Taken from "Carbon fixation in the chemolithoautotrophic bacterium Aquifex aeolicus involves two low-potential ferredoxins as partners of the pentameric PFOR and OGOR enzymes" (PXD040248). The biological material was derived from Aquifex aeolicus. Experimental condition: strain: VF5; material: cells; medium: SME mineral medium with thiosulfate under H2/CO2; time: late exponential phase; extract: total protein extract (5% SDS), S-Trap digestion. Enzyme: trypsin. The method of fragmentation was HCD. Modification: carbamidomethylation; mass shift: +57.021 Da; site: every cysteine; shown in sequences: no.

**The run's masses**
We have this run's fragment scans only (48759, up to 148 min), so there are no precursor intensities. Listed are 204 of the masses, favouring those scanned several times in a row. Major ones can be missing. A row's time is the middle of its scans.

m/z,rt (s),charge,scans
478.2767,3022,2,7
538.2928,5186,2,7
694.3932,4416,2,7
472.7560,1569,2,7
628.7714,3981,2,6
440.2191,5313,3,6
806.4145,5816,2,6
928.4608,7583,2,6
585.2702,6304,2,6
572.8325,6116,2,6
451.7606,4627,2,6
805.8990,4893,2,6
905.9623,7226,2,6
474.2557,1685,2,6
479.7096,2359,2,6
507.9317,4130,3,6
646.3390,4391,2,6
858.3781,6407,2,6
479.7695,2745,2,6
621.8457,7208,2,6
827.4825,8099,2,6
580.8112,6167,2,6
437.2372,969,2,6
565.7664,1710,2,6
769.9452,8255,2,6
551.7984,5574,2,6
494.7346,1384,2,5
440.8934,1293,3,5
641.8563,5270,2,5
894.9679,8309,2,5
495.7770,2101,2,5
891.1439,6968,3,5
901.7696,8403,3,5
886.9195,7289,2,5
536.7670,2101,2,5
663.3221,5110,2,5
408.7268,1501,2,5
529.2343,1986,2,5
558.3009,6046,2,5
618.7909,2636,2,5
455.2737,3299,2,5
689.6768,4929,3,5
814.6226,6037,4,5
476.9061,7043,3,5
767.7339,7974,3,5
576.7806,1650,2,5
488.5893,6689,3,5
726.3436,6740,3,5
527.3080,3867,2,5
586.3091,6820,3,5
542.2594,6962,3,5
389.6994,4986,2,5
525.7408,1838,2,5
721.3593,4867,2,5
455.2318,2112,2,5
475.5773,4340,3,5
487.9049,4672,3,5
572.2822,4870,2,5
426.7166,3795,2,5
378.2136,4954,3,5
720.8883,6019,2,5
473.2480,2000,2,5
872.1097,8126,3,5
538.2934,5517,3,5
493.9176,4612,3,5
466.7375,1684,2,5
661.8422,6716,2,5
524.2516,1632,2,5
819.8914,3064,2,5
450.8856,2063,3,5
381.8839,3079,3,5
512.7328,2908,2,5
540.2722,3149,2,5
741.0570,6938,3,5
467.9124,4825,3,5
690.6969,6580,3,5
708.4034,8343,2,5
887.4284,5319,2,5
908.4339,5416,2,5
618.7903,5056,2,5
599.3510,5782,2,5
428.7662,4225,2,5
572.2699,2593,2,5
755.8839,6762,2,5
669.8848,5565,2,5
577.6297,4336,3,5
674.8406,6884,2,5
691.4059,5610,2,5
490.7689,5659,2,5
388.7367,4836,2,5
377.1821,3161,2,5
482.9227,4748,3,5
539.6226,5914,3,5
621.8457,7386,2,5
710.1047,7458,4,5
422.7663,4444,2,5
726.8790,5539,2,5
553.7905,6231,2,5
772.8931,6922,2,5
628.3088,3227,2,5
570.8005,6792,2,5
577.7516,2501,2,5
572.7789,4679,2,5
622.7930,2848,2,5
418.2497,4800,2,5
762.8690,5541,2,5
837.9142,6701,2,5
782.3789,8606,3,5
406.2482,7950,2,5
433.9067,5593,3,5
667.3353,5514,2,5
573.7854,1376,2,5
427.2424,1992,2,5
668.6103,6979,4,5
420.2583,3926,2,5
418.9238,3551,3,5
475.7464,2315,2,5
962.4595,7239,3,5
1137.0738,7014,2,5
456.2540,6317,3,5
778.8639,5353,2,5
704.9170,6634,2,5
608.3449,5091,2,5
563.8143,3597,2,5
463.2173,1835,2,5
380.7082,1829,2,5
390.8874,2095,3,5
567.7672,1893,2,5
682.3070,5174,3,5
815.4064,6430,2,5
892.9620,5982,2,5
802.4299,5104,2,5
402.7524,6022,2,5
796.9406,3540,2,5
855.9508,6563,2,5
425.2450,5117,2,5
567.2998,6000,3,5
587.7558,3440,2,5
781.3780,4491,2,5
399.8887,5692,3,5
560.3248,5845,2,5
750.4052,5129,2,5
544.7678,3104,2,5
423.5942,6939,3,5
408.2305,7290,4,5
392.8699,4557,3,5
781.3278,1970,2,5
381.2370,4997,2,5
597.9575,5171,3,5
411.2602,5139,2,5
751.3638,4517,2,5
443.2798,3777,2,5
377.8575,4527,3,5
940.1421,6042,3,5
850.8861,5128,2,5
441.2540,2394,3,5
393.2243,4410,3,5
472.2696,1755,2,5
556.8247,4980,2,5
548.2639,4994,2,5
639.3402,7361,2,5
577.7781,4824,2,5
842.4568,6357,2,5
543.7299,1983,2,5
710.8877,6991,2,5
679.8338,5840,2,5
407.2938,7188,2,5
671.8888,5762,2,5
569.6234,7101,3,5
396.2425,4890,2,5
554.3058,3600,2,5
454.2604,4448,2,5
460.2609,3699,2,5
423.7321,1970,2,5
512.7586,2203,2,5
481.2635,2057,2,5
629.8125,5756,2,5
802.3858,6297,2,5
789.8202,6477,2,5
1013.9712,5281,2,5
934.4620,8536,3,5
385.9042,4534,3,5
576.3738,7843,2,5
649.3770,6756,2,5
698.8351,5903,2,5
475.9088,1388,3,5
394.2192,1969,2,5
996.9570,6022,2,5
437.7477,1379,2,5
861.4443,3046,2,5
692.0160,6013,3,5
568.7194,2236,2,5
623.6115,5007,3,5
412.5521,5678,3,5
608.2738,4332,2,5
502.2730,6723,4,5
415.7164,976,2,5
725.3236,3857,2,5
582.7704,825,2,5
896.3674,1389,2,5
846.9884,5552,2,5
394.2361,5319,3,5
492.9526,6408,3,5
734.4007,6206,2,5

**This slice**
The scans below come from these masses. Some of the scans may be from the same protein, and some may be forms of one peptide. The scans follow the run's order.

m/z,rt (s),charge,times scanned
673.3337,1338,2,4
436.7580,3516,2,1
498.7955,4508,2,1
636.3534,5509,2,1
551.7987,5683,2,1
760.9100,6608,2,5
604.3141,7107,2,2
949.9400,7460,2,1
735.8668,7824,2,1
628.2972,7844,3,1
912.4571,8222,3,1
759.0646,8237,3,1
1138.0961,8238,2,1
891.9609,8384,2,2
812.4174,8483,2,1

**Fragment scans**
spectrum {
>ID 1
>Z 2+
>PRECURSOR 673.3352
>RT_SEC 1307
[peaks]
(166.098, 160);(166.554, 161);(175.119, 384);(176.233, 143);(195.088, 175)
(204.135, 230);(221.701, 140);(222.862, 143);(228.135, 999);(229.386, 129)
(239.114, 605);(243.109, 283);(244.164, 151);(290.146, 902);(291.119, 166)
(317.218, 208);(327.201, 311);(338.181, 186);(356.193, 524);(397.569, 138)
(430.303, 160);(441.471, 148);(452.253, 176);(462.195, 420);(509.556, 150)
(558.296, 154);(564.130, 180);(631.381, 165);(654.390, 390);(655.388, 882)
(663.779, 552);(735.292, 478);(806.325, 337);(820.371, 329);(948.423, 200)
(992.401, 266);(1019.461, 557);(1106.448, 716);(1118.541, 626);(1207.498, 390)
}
Peak annotations: 820.371: y7 | 948.423: y8 +Q | 1019.461: y9 +A | 1118.541: y10 +V | 228.135: b2 +VQ | 327.201: b3 +V
Shortlist:
1. VQVAQSEEEAQK 90%
Source protein: D-lactate dehydrogenase (dld1, O67645)
Probably co-isolated: HTNWAGTDGDDR (2+, m/z 672.78): 175.119: y1 | 239.114: b2 | 290.146: y2 | 462.195: y4 | 735.292: y7 | 806.325: y8 | 992.401: y9 | 1106.448: y10 | 1207.498: y11

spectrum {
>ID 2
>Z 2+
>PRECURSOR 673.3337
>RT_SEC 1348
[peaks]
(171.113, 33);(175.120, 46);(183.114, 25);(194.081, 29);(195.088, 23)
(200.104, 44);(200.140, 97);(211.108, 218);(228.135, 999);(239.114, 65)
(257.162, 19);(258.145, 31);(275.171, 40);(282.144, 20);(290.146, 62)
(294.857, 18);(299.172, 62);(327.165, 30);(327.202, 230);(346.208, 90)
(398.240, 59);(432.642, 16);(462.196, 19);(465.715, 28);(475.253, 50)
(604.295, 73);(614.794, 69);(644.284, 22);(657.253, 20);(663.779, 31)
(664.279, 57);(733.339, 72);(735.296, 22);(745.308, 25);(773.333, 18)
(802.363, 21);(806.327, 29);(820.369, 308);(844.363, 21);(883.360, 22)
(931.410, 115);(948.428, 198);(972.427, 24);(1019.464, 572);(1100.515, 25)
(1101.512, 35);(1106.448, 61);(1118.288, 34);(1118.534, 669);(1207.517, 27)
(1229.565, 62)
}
The same precursor as scan 1. The peaks in common include scan 1's b2, b3, y7, y8, y9 and y10.
Peak annotations: 275.171: y2 +QK | 346.208: y3 +A | 475.253: y4 +E | 604.295: y5 +E | 733.339: y6 +E | 820.369: y7 +S | 948.428: y8 +Q | 1019.464: y9 +A | 1118.534: y10 +V | 228.135: b2 +VQ | 327.202: b3 +V | 398.240: b4 +A | 257.162: y2-H2O | 258.145: y2-NH3 | 802.363: y7-H2O | 931.410: y8-NH3 | 465.715: y8-H2O++ | 1100.515: y10-H2O | 1101.512: y10-NH3 | 1229.565: y11-NH3 | 614.794: y11-H2O++ | 211.108: b2-NH3 | 200.140: a2 | 171.113: internal VA | 200.104: internal AQ | 299.172: internal QVA
Shortlist:
1. VQVAQSEEEAQK 99%
Source protein: D-lactate dehydrogenase (dld1, O67645)

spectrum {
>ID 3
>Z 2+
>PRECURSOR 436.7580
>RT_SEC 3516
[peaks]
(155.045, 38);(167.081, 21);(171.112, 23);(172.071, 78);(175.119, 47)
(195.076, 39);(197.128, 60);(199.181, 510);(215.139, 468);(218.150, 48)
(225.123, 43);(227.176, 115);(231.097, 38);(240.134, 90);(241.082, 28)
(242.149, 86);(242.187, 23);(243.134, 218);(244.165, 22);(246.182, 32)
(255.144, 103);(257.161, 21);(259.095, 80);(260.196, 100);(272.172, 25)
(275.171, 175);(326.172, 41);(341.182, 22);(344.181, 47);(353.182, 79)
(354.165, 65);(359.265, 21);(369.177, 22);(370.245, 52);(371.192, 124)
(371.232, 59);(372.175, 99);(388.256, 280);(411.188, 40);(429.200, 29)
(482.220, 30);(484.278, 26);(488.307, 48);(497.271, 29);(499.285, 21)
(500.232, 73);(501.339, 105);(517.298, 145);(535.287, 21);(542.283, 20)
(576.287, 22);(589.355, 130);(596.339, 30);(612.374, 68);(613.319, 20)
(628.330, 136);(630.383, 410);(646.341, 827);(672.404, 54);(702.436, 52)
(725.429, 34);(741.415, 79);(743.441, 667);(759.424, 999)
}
Peak annotations: 260.196: y2 +LK | 388.256: y3 +Q | 501.339: y4 +I | 630.383: y5 +E | 759.424: y6 +E | 243.134: b2 +LE | 372.175: b3 +E | 613.319: b5 +IQ | 242.187: y2-H2O | 370.245: y3-H2O | 371.232: y3-NH3 | 612.374: y5-H2O | 741.415: y6-H2O | 225.123: b2-H2O | 354.165: b3-H2O | 215.139: a2 | 344.181: a3 | 231.097: internal EE-CO | 241.082: internal EE-H2O | 242.149: internal IQ | 259.095: internal EE | 353.182: internal EIQ-H2O | 371.192: internal EIQ | 484.278: internal EIQL | 500.232: internal EEIQ
Shortlist:
1. LEEIQLK 75%

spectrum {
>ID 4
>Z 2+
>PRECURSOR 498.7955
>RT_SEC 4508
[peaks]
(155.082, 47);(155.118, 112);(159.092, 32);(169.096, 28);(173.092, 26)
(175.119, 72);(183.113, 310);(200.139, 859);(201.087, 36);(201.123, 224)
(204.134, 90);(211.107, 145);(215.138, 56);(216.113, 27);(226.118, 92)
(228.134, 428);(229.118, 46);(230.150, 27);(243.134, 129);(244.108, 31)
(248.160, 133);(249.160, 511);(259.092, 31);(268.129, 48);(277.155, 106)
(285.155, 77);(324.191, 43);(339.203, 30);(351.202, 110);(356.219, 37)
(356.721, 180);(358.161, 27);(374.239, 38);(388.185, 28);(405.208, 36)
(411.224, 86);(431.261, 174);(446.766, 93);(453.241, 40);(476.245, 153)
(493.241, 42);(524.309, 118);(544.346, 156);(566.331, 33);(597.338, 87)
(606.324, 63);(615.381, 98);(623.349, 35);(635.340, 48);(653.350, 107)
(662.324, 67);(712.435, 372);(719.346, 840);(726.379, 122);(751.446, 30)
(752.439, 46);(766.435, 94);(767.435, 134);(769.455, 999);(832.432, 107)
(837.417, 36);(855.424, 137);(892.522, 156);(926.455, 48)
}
Peak annotations: 374.239: y3 +NLK | 431.261: y4 +G | 544.346: y5 +L | 615.381: y6 +A | 712.435: y7 +P | 356.721: y7++ | 769.455: y8 +G | 228.134: b2 +NL | 285.155: b3 +G | 453.241: b5 +PA | 566.331: b6 +L | 623.349: b7 +G | 211.107: b2-NH3 | 268.129: b3-NH3 | 606.324: b7-NH3 | 200.139: a2 | 155.082: internal GP | 169.096: internal PA | 226.118: internal GPA | 339.203: internal LGPA
Shortlist:
1. NLGPALGNLK 99%
Source protein: D-lactate dehydrogenase (dld1, O67645)

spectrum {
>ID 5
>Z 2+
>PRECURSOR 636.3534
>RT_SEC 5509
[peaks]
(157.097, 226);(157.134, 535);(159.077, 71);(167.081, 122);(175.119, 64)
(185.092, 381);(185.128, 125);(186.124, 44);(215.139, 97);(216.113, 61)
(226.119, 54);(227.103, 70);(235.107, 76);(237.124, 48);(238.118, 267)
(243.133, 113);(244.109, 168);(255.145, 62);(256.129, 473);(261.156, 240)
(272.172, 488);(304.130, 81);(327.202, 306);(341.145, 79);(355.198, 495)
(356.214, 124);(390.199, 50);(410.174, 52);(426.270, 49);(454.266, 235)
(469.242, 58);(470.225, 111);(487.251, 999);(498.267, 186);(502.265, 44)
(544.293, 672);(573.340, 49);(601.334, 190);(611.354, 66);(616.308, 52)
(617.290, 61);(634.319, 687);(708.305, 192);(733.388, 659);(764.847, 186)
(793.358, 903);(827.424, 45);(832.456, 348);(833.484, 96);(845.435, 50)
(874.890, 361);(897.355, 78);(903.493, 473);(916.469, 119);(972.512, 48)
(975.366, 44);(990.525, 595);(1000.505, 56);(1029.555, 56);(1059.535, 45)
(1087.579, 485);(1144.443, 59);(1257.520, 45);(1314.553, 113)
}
Peak annotations: 261.156: y2 +NK | 390.199: y3 +E | 487.251: y4 +P | 634.319: y5 +F | 733.388: y6 +V | 832.456: y7 +V | 903.493: y8 +A | 990.525: y9 +S | 1087.579: y10 +P | 544.293: y10++ | 185.128: b2 +AI | 469.242: y4-H2O | 470.225: y4-NH3 | 616.308: y5-H2O | 617.290: y5-NH3 | 972.512: y9-H2O | 157.134: a2 | 157.097: internal PS-CO | 159.077: internal SA | 167.081: internal PS-H2O | 185.092: internal PS | 227.103: internal PE | 238.118: internal PSA-H2O | 256.129: internal PSA | 341.145: internal PEN | 355.198: internal PSAV | 454.266: internal PSAVV | 601.334: internal PSAVVF
Shortlist:
1. AIPSAVVFPENK 99%
Source protein: D-lactate dehydrogenase (dld1, O67645)

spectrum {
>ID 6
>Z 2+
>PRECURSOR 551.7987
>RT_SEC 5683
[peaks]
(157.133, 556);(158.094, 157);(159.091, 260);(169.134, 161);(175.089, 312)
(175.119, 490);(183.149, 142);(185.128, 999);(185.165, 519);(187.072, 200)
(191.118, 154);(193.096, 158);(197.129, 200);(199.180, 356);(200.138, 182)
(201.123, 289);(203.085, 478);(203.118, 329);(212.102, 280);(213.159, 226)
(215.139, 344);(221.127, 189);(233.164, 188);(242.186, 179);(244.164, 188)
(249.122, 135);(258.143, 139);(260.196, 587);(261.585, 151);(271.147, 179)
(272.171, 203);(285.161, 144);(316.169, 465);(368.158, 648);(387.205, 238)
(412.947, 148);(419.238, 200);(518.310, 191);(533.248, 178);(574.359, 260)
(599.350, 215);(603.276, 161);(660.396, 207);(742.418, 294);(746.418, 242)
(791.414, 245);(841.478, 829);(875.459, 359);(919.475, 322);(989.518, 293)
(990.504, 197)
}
Peak annotations: 175.119: y1 +R | 272.171: y2 +P | 419.238: y3 +F | 518.310: y4 +V | 746.418: y6 +DI | 875.459: y7 +E | 158.094: y1-NH3 | 200.138: a2
Shortlist:
1. INEDIVFPR 99%
Source protein: D-lactate dehydrogenase (dld1, O67645)

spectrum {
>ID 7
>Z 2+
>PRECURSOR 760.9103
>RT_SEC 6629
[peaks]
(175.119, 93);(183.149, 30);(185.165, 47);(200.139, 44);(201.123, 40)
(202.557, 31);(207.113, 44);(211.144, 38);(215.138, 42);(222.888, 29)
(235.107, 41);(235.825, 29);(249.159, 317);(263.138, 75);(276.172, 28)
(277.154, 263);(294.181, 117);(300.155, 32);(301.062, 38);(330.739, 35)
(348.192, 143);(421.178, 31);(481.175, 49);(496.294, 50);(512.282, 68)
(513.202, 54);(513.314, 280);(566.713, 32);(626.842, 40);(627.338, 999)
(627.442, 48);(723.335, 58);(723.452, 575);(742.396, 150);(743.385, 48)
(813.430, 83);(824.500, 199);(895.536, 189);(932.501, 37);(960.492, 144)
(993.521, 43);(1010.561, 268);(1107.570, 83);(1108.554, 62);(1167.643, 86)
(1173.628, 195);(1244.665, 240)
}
Peak annotations: 175.119: y1 +R | 513.314: y4 +PIQ | 723.452: y6 +PI | 824.500: y7 +T | 895.536: y8 +A | 1010.561: y9 +D | 1173.628: y10 +Y | 1244.665: y11 +A | 277.154: b2 +LY | 348.192: b3 +A | 249.159: a2 | 183.149: internal PI-CO | 207.113: internal YA-CO | 211.144: internal PI | 235.107: internal YA | 513.202: internal YAYD
Shortlist:
1. LYAYDATPIPIQR 99%
Source protein: D-lactate dehydrogenase (dld1, O67645)

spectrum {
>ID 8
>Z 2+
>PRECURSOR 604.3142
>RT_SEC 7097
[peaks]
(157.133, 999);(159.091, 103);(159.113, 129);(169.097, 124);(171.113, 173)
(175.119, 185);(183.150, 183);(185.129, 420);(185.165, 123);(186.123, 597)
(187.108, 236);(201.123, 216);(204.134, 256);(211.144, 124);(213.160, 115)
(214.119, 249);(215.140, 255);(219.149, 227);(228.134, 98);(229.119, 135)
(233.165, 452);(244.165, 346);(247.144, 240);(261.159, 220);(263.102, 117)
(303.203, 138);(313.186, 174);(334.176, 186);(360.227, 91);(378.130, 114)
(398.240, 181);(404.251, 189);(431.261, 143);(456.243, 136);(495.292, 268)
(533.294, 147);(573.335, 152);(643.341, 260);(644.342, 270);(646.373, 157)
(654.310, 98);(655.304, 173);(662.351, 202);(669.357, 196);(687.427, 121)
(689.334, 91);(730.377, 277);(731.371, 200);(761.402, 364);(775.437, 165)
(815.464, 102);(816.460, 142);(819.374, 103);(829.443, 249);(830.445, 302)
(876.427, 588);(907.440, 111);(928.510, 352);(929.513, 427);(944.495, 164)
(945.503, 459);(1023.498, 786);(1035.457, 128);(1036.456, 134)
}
Peak annotations: 204.134: y2 +GK | 303.203: y3 +V | 404.251: y4 +T | 533.294: y5 +E | 646.373: y6 +L | 761.402: y7 +D | 876.427: y8 +D | 1023.498: y9 +F | 185.129: b2 +AL | 186.123: y2-H2O | 187.108: y2-NH3 | 157.133: a2 | 378.130: internal FDD
Shortlist:
1. ALFDDLETVGK 99%
Source protein: D-lactate dehydrogenase (dld1, O67645)

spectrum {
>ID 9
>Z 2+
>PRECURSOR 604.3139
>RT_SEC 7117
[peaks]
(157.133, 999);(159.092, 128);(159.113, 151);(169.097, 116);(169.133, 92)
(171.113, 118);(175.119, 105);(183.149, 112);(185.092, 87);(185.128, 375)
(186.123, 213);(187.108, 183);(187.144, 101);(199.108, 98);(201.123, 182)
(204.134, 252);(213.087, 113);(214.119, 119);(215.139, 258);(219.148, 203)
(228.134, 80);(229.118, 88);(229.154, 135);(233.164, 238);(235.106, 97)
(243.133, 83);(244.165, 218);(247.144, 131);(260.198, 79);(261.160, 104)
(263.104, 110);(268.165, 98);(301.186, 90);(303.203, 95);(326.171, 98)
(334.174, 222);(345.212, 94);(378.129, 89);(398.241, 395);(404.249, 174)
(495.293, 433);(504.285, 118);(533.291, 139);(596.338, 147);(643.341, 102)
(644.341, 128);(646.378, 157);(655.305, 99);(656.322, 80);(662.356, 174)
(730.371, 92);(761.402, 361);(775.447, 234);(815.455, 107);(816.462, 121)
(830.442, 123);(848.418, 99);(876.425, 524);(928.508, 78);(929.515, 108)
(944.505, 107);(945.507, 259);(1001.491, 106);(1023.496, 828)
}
The same precursor as scan 8 and at about the same time. Shared peaks include scan 8's y2, y3, y4, y5, y6, y7, y8 and y9.
Peak annotations: 204.134: y2 +GK | 303.203: y3 +V | 404.249: y4 +T | 533.291: y5 +E | 646.378: y6 +L | 761.402: y7 +D | 876.425: y8 +D | 1023.496: y9 +F | 185.128: b2 +AL | 186.123: y2-H2O | 187.108: y2-NH3 | 157.133: a2 | 378.129: internal FDD
Shortlist:
1. ALFDDLETVGK 99%
Source protein: D-lactate dehydrogenase (dld1, O67645)

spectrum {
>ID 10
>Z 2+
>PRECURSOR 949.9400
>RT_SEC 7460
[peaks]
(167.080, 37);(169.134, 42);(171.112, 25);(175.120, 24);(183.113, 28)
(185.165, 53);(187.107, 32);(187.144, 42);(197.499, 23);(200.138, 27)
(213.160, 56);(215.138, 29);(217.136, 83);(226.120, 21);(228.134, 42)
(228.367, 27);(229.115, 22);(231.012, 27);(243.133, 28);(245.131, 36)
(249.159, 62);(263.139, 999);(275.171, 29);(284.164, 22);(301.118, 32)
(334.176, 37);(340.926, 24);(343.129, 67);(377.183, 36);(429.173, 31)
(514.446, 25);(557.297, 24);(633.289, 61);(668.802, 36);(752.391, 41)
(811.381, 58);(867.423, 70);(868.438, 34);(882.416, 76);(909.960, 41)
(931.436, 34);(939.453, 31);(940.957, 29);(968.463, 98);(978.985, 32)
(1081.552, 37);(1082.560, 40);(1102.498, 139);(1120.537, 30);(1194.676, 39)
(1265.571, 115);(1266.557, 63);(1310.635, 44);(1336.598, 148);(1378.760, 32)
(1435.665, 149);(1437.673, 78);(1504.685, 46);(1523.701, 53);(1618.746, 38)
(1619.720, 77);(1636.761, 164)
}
Peak annotations: none
Shortlist: unknown
Several fragments fit a peptide of similar m/z: LYGAGQDLLTDTFSGNVK (2+, m/z 949.98): 334.176: b3 | 752.391: y7 | 867.423: y8 | 968.463: y9 | 1081.552: y10

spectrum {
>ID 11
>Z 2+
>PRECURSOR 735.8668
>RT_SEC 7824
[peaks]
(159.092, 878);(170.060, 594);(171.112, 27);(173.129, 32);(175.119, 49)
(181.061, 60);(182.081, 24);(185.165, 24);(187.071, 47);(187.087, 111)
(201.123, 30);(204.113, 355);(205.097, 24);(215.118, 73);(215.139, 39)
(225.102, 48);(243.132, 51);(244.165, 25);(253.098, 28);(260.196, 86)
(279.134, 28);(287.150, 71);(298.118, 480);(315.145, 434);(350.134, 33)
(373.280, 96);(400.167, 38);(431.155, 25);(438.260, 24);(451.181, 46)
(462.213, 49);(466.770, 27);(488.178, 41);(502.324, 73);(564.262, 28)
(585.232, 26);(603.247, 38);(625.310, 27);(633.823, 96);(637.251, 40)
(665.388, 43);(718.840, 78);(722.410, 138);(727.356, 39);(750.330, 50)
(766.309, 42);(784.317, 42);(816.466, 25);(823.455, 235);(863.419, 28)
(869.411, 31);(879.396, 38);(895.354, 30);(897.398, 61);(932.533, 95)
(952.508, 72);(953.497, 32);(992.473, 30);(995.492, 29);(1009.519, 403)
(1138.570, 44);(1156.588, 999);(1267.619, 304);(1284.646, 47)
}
Peak annotations: 260.196: y2 +LK | 373.280: y3 +L | 502.324: y4 +E | 665.388: y5 +Y | 722.410: y6 +G | 823.455: y7 +T | 952.508: y8 +E | 1009.519: y9 +G | 1156.588: y10 +F | 1284.646: y11 +Q | 315.145: b2 +WQ | 462.213: b3 +F | 1138.570: y10-H2O | 1267.619: y11-NH3 | 633.823: y11-H2O++ | 298.118: b2-NH3 | 287.150: a2 | 727.356: precursor-NH3++ | 187.071: internal GE | 205.097: internal FG | 215.139: internal EL-CO | 243.132: internal EL | 350.134: internal GYE | 451.181: internal ETGY | 159.092: immonium W
Shortlist:
1. WQFGETGYELLK 99%
Source protein: D-lactate dehydrogenase (dld1, O67645)

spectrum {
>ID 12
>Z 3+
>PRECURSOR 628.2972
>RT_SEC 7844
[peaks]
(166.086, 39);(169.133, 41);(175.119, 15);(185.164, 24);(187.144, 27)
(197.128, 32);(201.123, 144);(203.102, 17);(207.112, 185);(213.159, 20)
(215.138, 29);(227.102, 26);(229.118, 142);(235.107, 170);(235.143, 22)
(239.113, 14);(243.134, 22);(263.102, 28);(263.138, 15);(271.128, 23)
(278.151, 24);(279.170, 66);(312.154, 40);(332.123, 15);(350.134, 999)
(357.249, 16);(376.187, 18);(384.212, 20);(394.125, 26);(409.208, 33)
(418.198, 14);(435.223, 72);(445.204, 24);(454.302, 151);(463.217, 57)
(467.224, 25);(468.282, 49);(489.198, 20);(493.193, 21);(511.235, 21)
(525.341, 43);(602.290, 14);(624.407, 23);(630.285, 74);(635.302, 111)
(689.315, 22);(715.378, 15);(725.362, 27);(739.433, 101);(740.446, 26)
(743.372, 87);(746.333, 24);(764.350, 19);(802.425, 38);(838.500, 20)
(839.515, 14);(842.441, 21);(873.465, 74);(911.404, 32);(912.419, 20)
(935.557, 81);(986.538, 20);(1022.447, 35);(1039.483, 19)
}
Peak annotations: none
Shortlist: no confident match

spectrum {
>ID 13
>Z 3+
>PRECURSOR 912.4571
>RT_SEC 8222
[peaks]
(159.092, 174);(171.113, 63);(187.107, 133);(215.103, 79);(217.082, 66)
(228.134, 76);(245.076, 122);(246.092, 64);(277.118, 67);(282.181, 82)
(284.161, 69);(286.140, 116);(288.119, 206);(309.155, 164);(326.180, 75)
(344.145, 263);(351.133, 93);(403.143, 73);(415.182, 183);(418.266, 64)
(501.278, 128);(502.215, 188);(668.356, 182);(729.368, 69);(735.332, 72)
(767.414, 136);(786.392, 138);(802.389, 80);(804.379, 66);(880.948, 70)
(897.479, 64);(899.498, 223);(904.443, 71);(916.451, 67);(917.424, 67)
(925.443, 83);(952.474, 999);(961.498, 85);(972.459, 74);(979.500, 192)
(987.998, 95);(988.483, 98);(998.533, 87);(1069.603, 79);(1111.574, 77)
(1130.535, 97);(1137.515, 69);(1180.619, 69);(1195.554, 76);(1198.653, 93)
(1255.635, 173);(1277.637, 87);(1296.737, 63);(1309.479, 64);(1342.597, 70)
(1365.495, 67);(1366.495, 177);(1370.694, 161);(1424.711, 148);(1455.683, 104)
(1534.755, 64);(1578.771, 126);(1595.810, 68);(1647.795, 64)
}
Peak annotations: 418.266: y4 | 897.479: y9 | 998.533: y10 +T | 1198.653: y12 +SI | 1370.694: y14 +N[Deamidated]G | 1647.795: y16 +NY | 880.948: y17++ +L | 171.113: b2 +AV | 286.140: b3 +D | 415.182: b4 +E
Shortlist:
1. AVDEVFELALNYN[Deamidated]GSITGEHGVGLTK as its M+1 isotope 85%
Source protein: D-lactate dehydrogenase (dld1, O67645)

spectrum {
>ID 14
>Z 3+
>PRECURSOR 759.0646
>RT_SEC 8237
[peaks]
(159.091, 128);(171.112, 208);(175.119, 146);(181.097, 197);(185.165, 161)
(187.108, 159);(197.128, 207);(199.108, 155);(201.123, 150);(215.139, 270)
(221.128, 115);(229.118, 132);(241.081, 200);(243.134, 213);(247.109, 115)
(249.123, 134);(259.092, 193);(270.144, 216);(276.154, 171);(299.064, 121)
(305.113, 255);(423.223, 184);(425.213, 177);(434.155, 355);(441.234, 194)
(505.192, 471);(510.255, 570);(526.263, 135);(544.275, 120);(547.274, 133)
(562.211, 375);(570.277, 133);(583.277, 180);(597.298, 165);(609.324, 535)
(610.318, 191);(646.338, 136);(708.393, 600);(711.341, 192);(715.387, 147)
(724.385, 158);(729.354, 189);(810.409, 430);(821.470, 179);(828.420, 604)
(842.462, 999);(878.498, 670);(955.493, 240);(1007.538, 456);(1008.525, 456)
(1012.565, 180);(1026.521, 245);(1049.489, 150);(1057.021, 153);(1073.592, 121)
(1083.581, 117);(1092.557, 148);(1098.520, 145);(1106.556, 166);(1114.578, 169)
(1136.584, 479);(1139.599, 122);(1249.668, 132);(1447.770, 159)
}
Peak annotations: 276.154: y2 +EK | 423.223: y3 +F | 510.255: y4 +S | 609.324: y5 +V | 708.393: y6 +V | 821.470: y7 +I | 878.498: y8 +G | 1007.538: y9 +E | 1136.584: y10 +E | 1249.668: y11 +I | 1447.770: y13 +PT | 724.385: y13++ | 544.275: b7 | 729.354: b10 +GGA | 828.420: b11 +V | 1026.521: b13 +PT | 1139.599: b14 +I | 715.387: y13-H2O++ | 425.213: b6-H2O | 526.263: b7-H2O | 583.277: b8-H2O | 711.341: b10-H2O | 810.409: b11-H2O | 171.112: internal GL | 181.097: internal PT-H2O | 187.108: internal VS | 197.128: internal VP | 199.108: internal PT | 215.139: internal LT | 241.081: internal EE-H2O | 243.134: internal IE | 259.092: internal EE | 441.234: internal PTIE | 570.277: internal PTIEE
Shortlist:
1. GAGSGLTGGAVPTIEEGIVVSFEK 99%
Source protein: D-lactate dehydrogenase (dld1, O67645)

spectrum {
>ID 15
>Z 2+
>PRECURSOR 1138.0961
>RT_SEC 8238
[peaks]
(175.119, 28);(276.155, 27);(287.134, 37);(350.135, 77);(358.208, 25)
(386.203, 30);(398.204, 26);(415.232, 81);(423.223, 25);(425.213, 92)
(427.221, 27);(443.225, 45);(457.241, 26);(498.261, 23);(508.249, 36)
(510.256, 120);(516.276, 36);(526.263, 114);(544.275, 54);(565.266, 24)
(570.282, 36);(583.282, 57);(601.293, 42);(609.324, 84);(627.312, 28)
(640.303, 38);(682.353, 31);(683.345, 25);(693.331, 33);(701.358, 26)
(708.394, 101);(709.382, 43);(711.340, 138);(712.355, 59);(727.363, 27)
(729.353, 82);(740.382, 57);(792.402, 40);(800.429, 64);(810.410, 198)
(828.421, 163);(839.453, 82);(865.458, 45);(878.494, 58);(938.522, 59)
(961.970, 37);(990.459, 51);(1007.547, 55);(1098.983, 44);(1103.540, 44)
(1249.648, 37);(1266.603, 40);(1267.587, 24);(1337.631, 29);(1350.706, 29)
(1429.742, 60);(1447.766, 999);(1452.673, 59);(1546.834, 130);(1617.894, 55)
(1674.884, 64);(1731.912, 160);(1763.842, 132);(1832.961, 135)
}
The same neutral mass as scan 14, at another charge and at about the same time. The peaks in common include scan 14's y2, y3, y4, y5, y6, y8, y9 and y13.
Peak annotations: 276.155: y2 +EK | 423.223: y3 +F | 510.256: y4 +S | 609.324: y5 +V | 708.394: y6 +V | 878.494: y8 +GI | 1007.547: y9 +E | 1350.706: y12 +TIE | 1447.766: y13 +P | 1546.834: y14 +V | 1674.884: y16 +GA | 1731.912: y17 +G | 1832.961: y18 +T | 443.225: b6 | 544.275: b7 +T | 601.293: b8 +G | 729.353: b10 +GA | 828.421: b11 +V | 1429.742: y13-H2O | 800.429: y15-H2O++ | 425.213: b6-H2O | 526.263: b7-H2O | 583.282: b8-H2O | 640.303: b9-H2O | 711.340: b10-H2O | 810.410: b11-H2O | 415.232: a6 | 516.276: a7 | 701.358: a10 | 287.134: internal TGGA
Shortlist:
1. GAGSGLTGGAVPTIEEGIVVSFEK 99%
Source protein: D-lactate dehydrogenase (dld1, O67645)

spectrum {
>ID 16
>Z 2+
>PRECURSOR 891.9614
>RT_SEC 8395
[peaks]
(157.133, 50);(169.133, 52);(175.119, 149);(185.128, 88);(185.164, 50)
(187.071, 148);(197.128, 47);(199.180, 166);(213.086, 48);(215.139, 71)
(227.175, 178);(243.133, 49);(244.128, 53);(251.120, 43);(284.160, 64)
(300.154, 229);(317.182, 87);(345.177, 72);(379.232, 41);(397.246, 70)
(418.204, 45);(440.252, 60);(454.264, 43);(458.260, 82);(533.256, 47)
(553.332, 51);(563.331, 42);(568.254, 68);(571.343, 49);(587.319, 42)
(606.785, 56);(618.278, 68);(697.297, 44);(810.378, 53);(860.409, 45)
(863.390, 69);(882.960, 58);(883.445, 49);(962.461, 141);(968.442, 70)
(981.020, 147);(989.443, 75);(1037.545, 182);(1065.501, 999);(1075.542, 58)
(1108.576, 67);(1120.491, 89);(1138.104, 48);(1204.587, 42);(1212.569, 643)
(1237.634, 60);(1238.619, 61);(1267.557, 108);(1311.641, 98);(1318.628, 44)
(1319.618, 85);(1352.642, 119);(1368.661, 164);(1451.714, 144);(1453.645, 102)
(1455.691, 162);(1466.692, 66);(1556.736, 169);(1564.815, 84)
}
Peak annotations: 175.119: y1 +R | 568.254: y4 +FMD | 697.297: y5 +E | 810.378: y6 +L | 968.442: y8 +SA | 1065.501: y9 +P | 533.256: y9++ | 1212.569: y10 +F | 606.785: y10++ | 1311.641: y11 +V | 1368.661: y12 +G | 1455.691: y13 +S | 1556.736: y14 +T | 227.175: b2 +IL | 571.343: b6 | 397.246: b4-H2O | 454.264: b5-H2O | 553.332: b6-H2O | 199.180: a2 | 882.960: precursor-H2O++ | 883.445: precursor-NH3++ | 157.133: internal AL-CO | 185.128: internal AL | 197.128: internal LT-H2O | 215.139: internal LT | 243.133: internal LE | 244.128: internal SGV | 345.177: internal TSGV
Shortlist:
1. ILTSGVFPSALEFMDR 99%
Source protein: D-lactate dehydrogenase (dld1, O67645)
Probably co-isolated: ETVGEFMEEIAEGEGR (2+, m/z 891.90): 418.204: y4 | 618.278: y6 | 860.409: y8 | 1120.491: y10 | 1267.557: y11

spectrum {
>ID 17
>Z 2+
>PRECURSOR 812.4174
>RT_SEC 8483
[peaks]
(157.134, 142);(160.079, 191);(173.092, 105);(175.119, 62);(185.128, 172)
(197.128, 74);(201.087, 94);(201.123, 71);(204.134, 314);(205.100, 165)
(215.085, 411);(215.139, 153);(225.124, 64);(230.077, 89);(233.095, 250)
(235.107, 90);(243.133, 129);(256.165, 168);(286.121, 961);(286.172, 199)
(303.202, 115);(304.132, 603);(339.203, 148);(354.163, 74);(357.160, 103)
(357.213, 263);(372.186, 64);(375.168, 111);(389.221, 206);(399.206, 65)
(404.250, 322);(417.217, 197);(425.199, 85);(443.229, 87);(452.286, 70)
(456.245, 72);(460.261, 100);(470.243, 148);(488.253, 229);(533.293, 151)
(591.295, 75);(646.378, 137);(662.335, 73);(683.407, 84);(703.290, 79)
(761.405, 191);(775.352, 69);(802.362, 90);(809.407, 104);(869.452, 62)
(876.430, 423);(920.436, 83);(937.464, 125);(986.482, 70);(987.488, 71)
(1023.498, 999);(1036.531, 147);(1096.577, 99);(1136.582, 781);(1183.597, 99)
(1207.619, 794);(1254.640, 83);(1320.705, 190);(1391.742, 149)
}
Compared with scan 8, the neutral mass is about 416.21 Da heavier. The peaks in common include that scan's y2, y3, y4, y5, y6, y7, y8 and y9.
Peak annotations: 204.134: y2 +GK | 303.202: y3 +V | 404.250: y4 +T | 533.293: y5 +E | 646.378: y6 +L | 761.405: y7 +D | 876.430: y8 +D | 1023.498: y9 +F | 1136.582: y10 +L | 1207.619: y11 +A | 1320.705: y12 +L | 1391.742: y13 +A | 233.095: b2 +MT | 304.132: b3 +A | 417.217: b4 +L | 488.253: b5 +A | 215.085: b2-H2O | 286.121: b3-H2O | 399.206: b4-H2O | 470.243: b5-H2O | 205.100: a2 | 389.221: a4 | 460.261: a5 | 157.134: internal AL-CO | 173.092: internal TA | 185.128: internal AL | 201.123: internal TV | 256.165: internal ALA | 357.213: internal TALA
Shortlist:
1. MTALALFDDLETVGK 99%
Source protein: D-lactate dehydrogenase (dld1, O67645)
Probably co-isolated: ELEAFVQFASELDK (2+, m/z 813.41): 243.133: b2 | 591.295: y5 | 662.335: y6 | 809.407: y7 | 937.464: y8 | 1036.531: y9 | 1183.597: y10 | 1254.640: y11

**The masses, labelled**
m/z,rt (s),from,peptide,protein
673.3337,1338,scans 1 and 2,VQVAQSEEEAQK,dld1
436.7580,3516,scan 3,LEEIQLK (uncertain),-
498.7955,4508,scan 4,NLGPALGNLK,dld1
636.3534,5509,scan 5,AIPSAVVFPENK,dld1
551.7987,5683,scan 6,INEDIVFPR,dld1
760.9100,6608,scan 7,LYAYDATPIPIQR,dld1
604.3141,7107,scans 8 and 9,ALFDDLETVGK,dld1
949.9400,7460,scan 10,not assigned,-
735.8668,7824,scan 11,WQFGETGYELLK,dld1
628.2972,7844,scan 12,not assigned,-
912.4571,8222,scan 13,AVDEVFELALNYN[Deamidated]GSITGEHGVGLTK as its M+1 isotope,dld1
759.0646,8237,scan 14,GAGSGLTGGAVPTIEEGIVVSFEK,dld1
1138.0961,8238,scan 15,GAGSGLTGGAVPTIEEGIVVSFEK,dld1
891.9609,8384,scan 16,ILTSGVFPSALEFMDR,dld1
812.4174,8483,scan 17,MTALALFDDLETVGK,dld1

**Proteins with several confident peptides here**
- Scans 1, 2, 4, 5, 6, 7, 8, 9, 11, 13, 14, 15, 16 and 17: 11 peptides of D-lactate dehydrogenase (dld1, O67645). These scans cover residues 49-73, 94-117, 244-258, 263-278, 329-340, 347-356, 360-368, 420-445 and 451-462 of its 482 residues.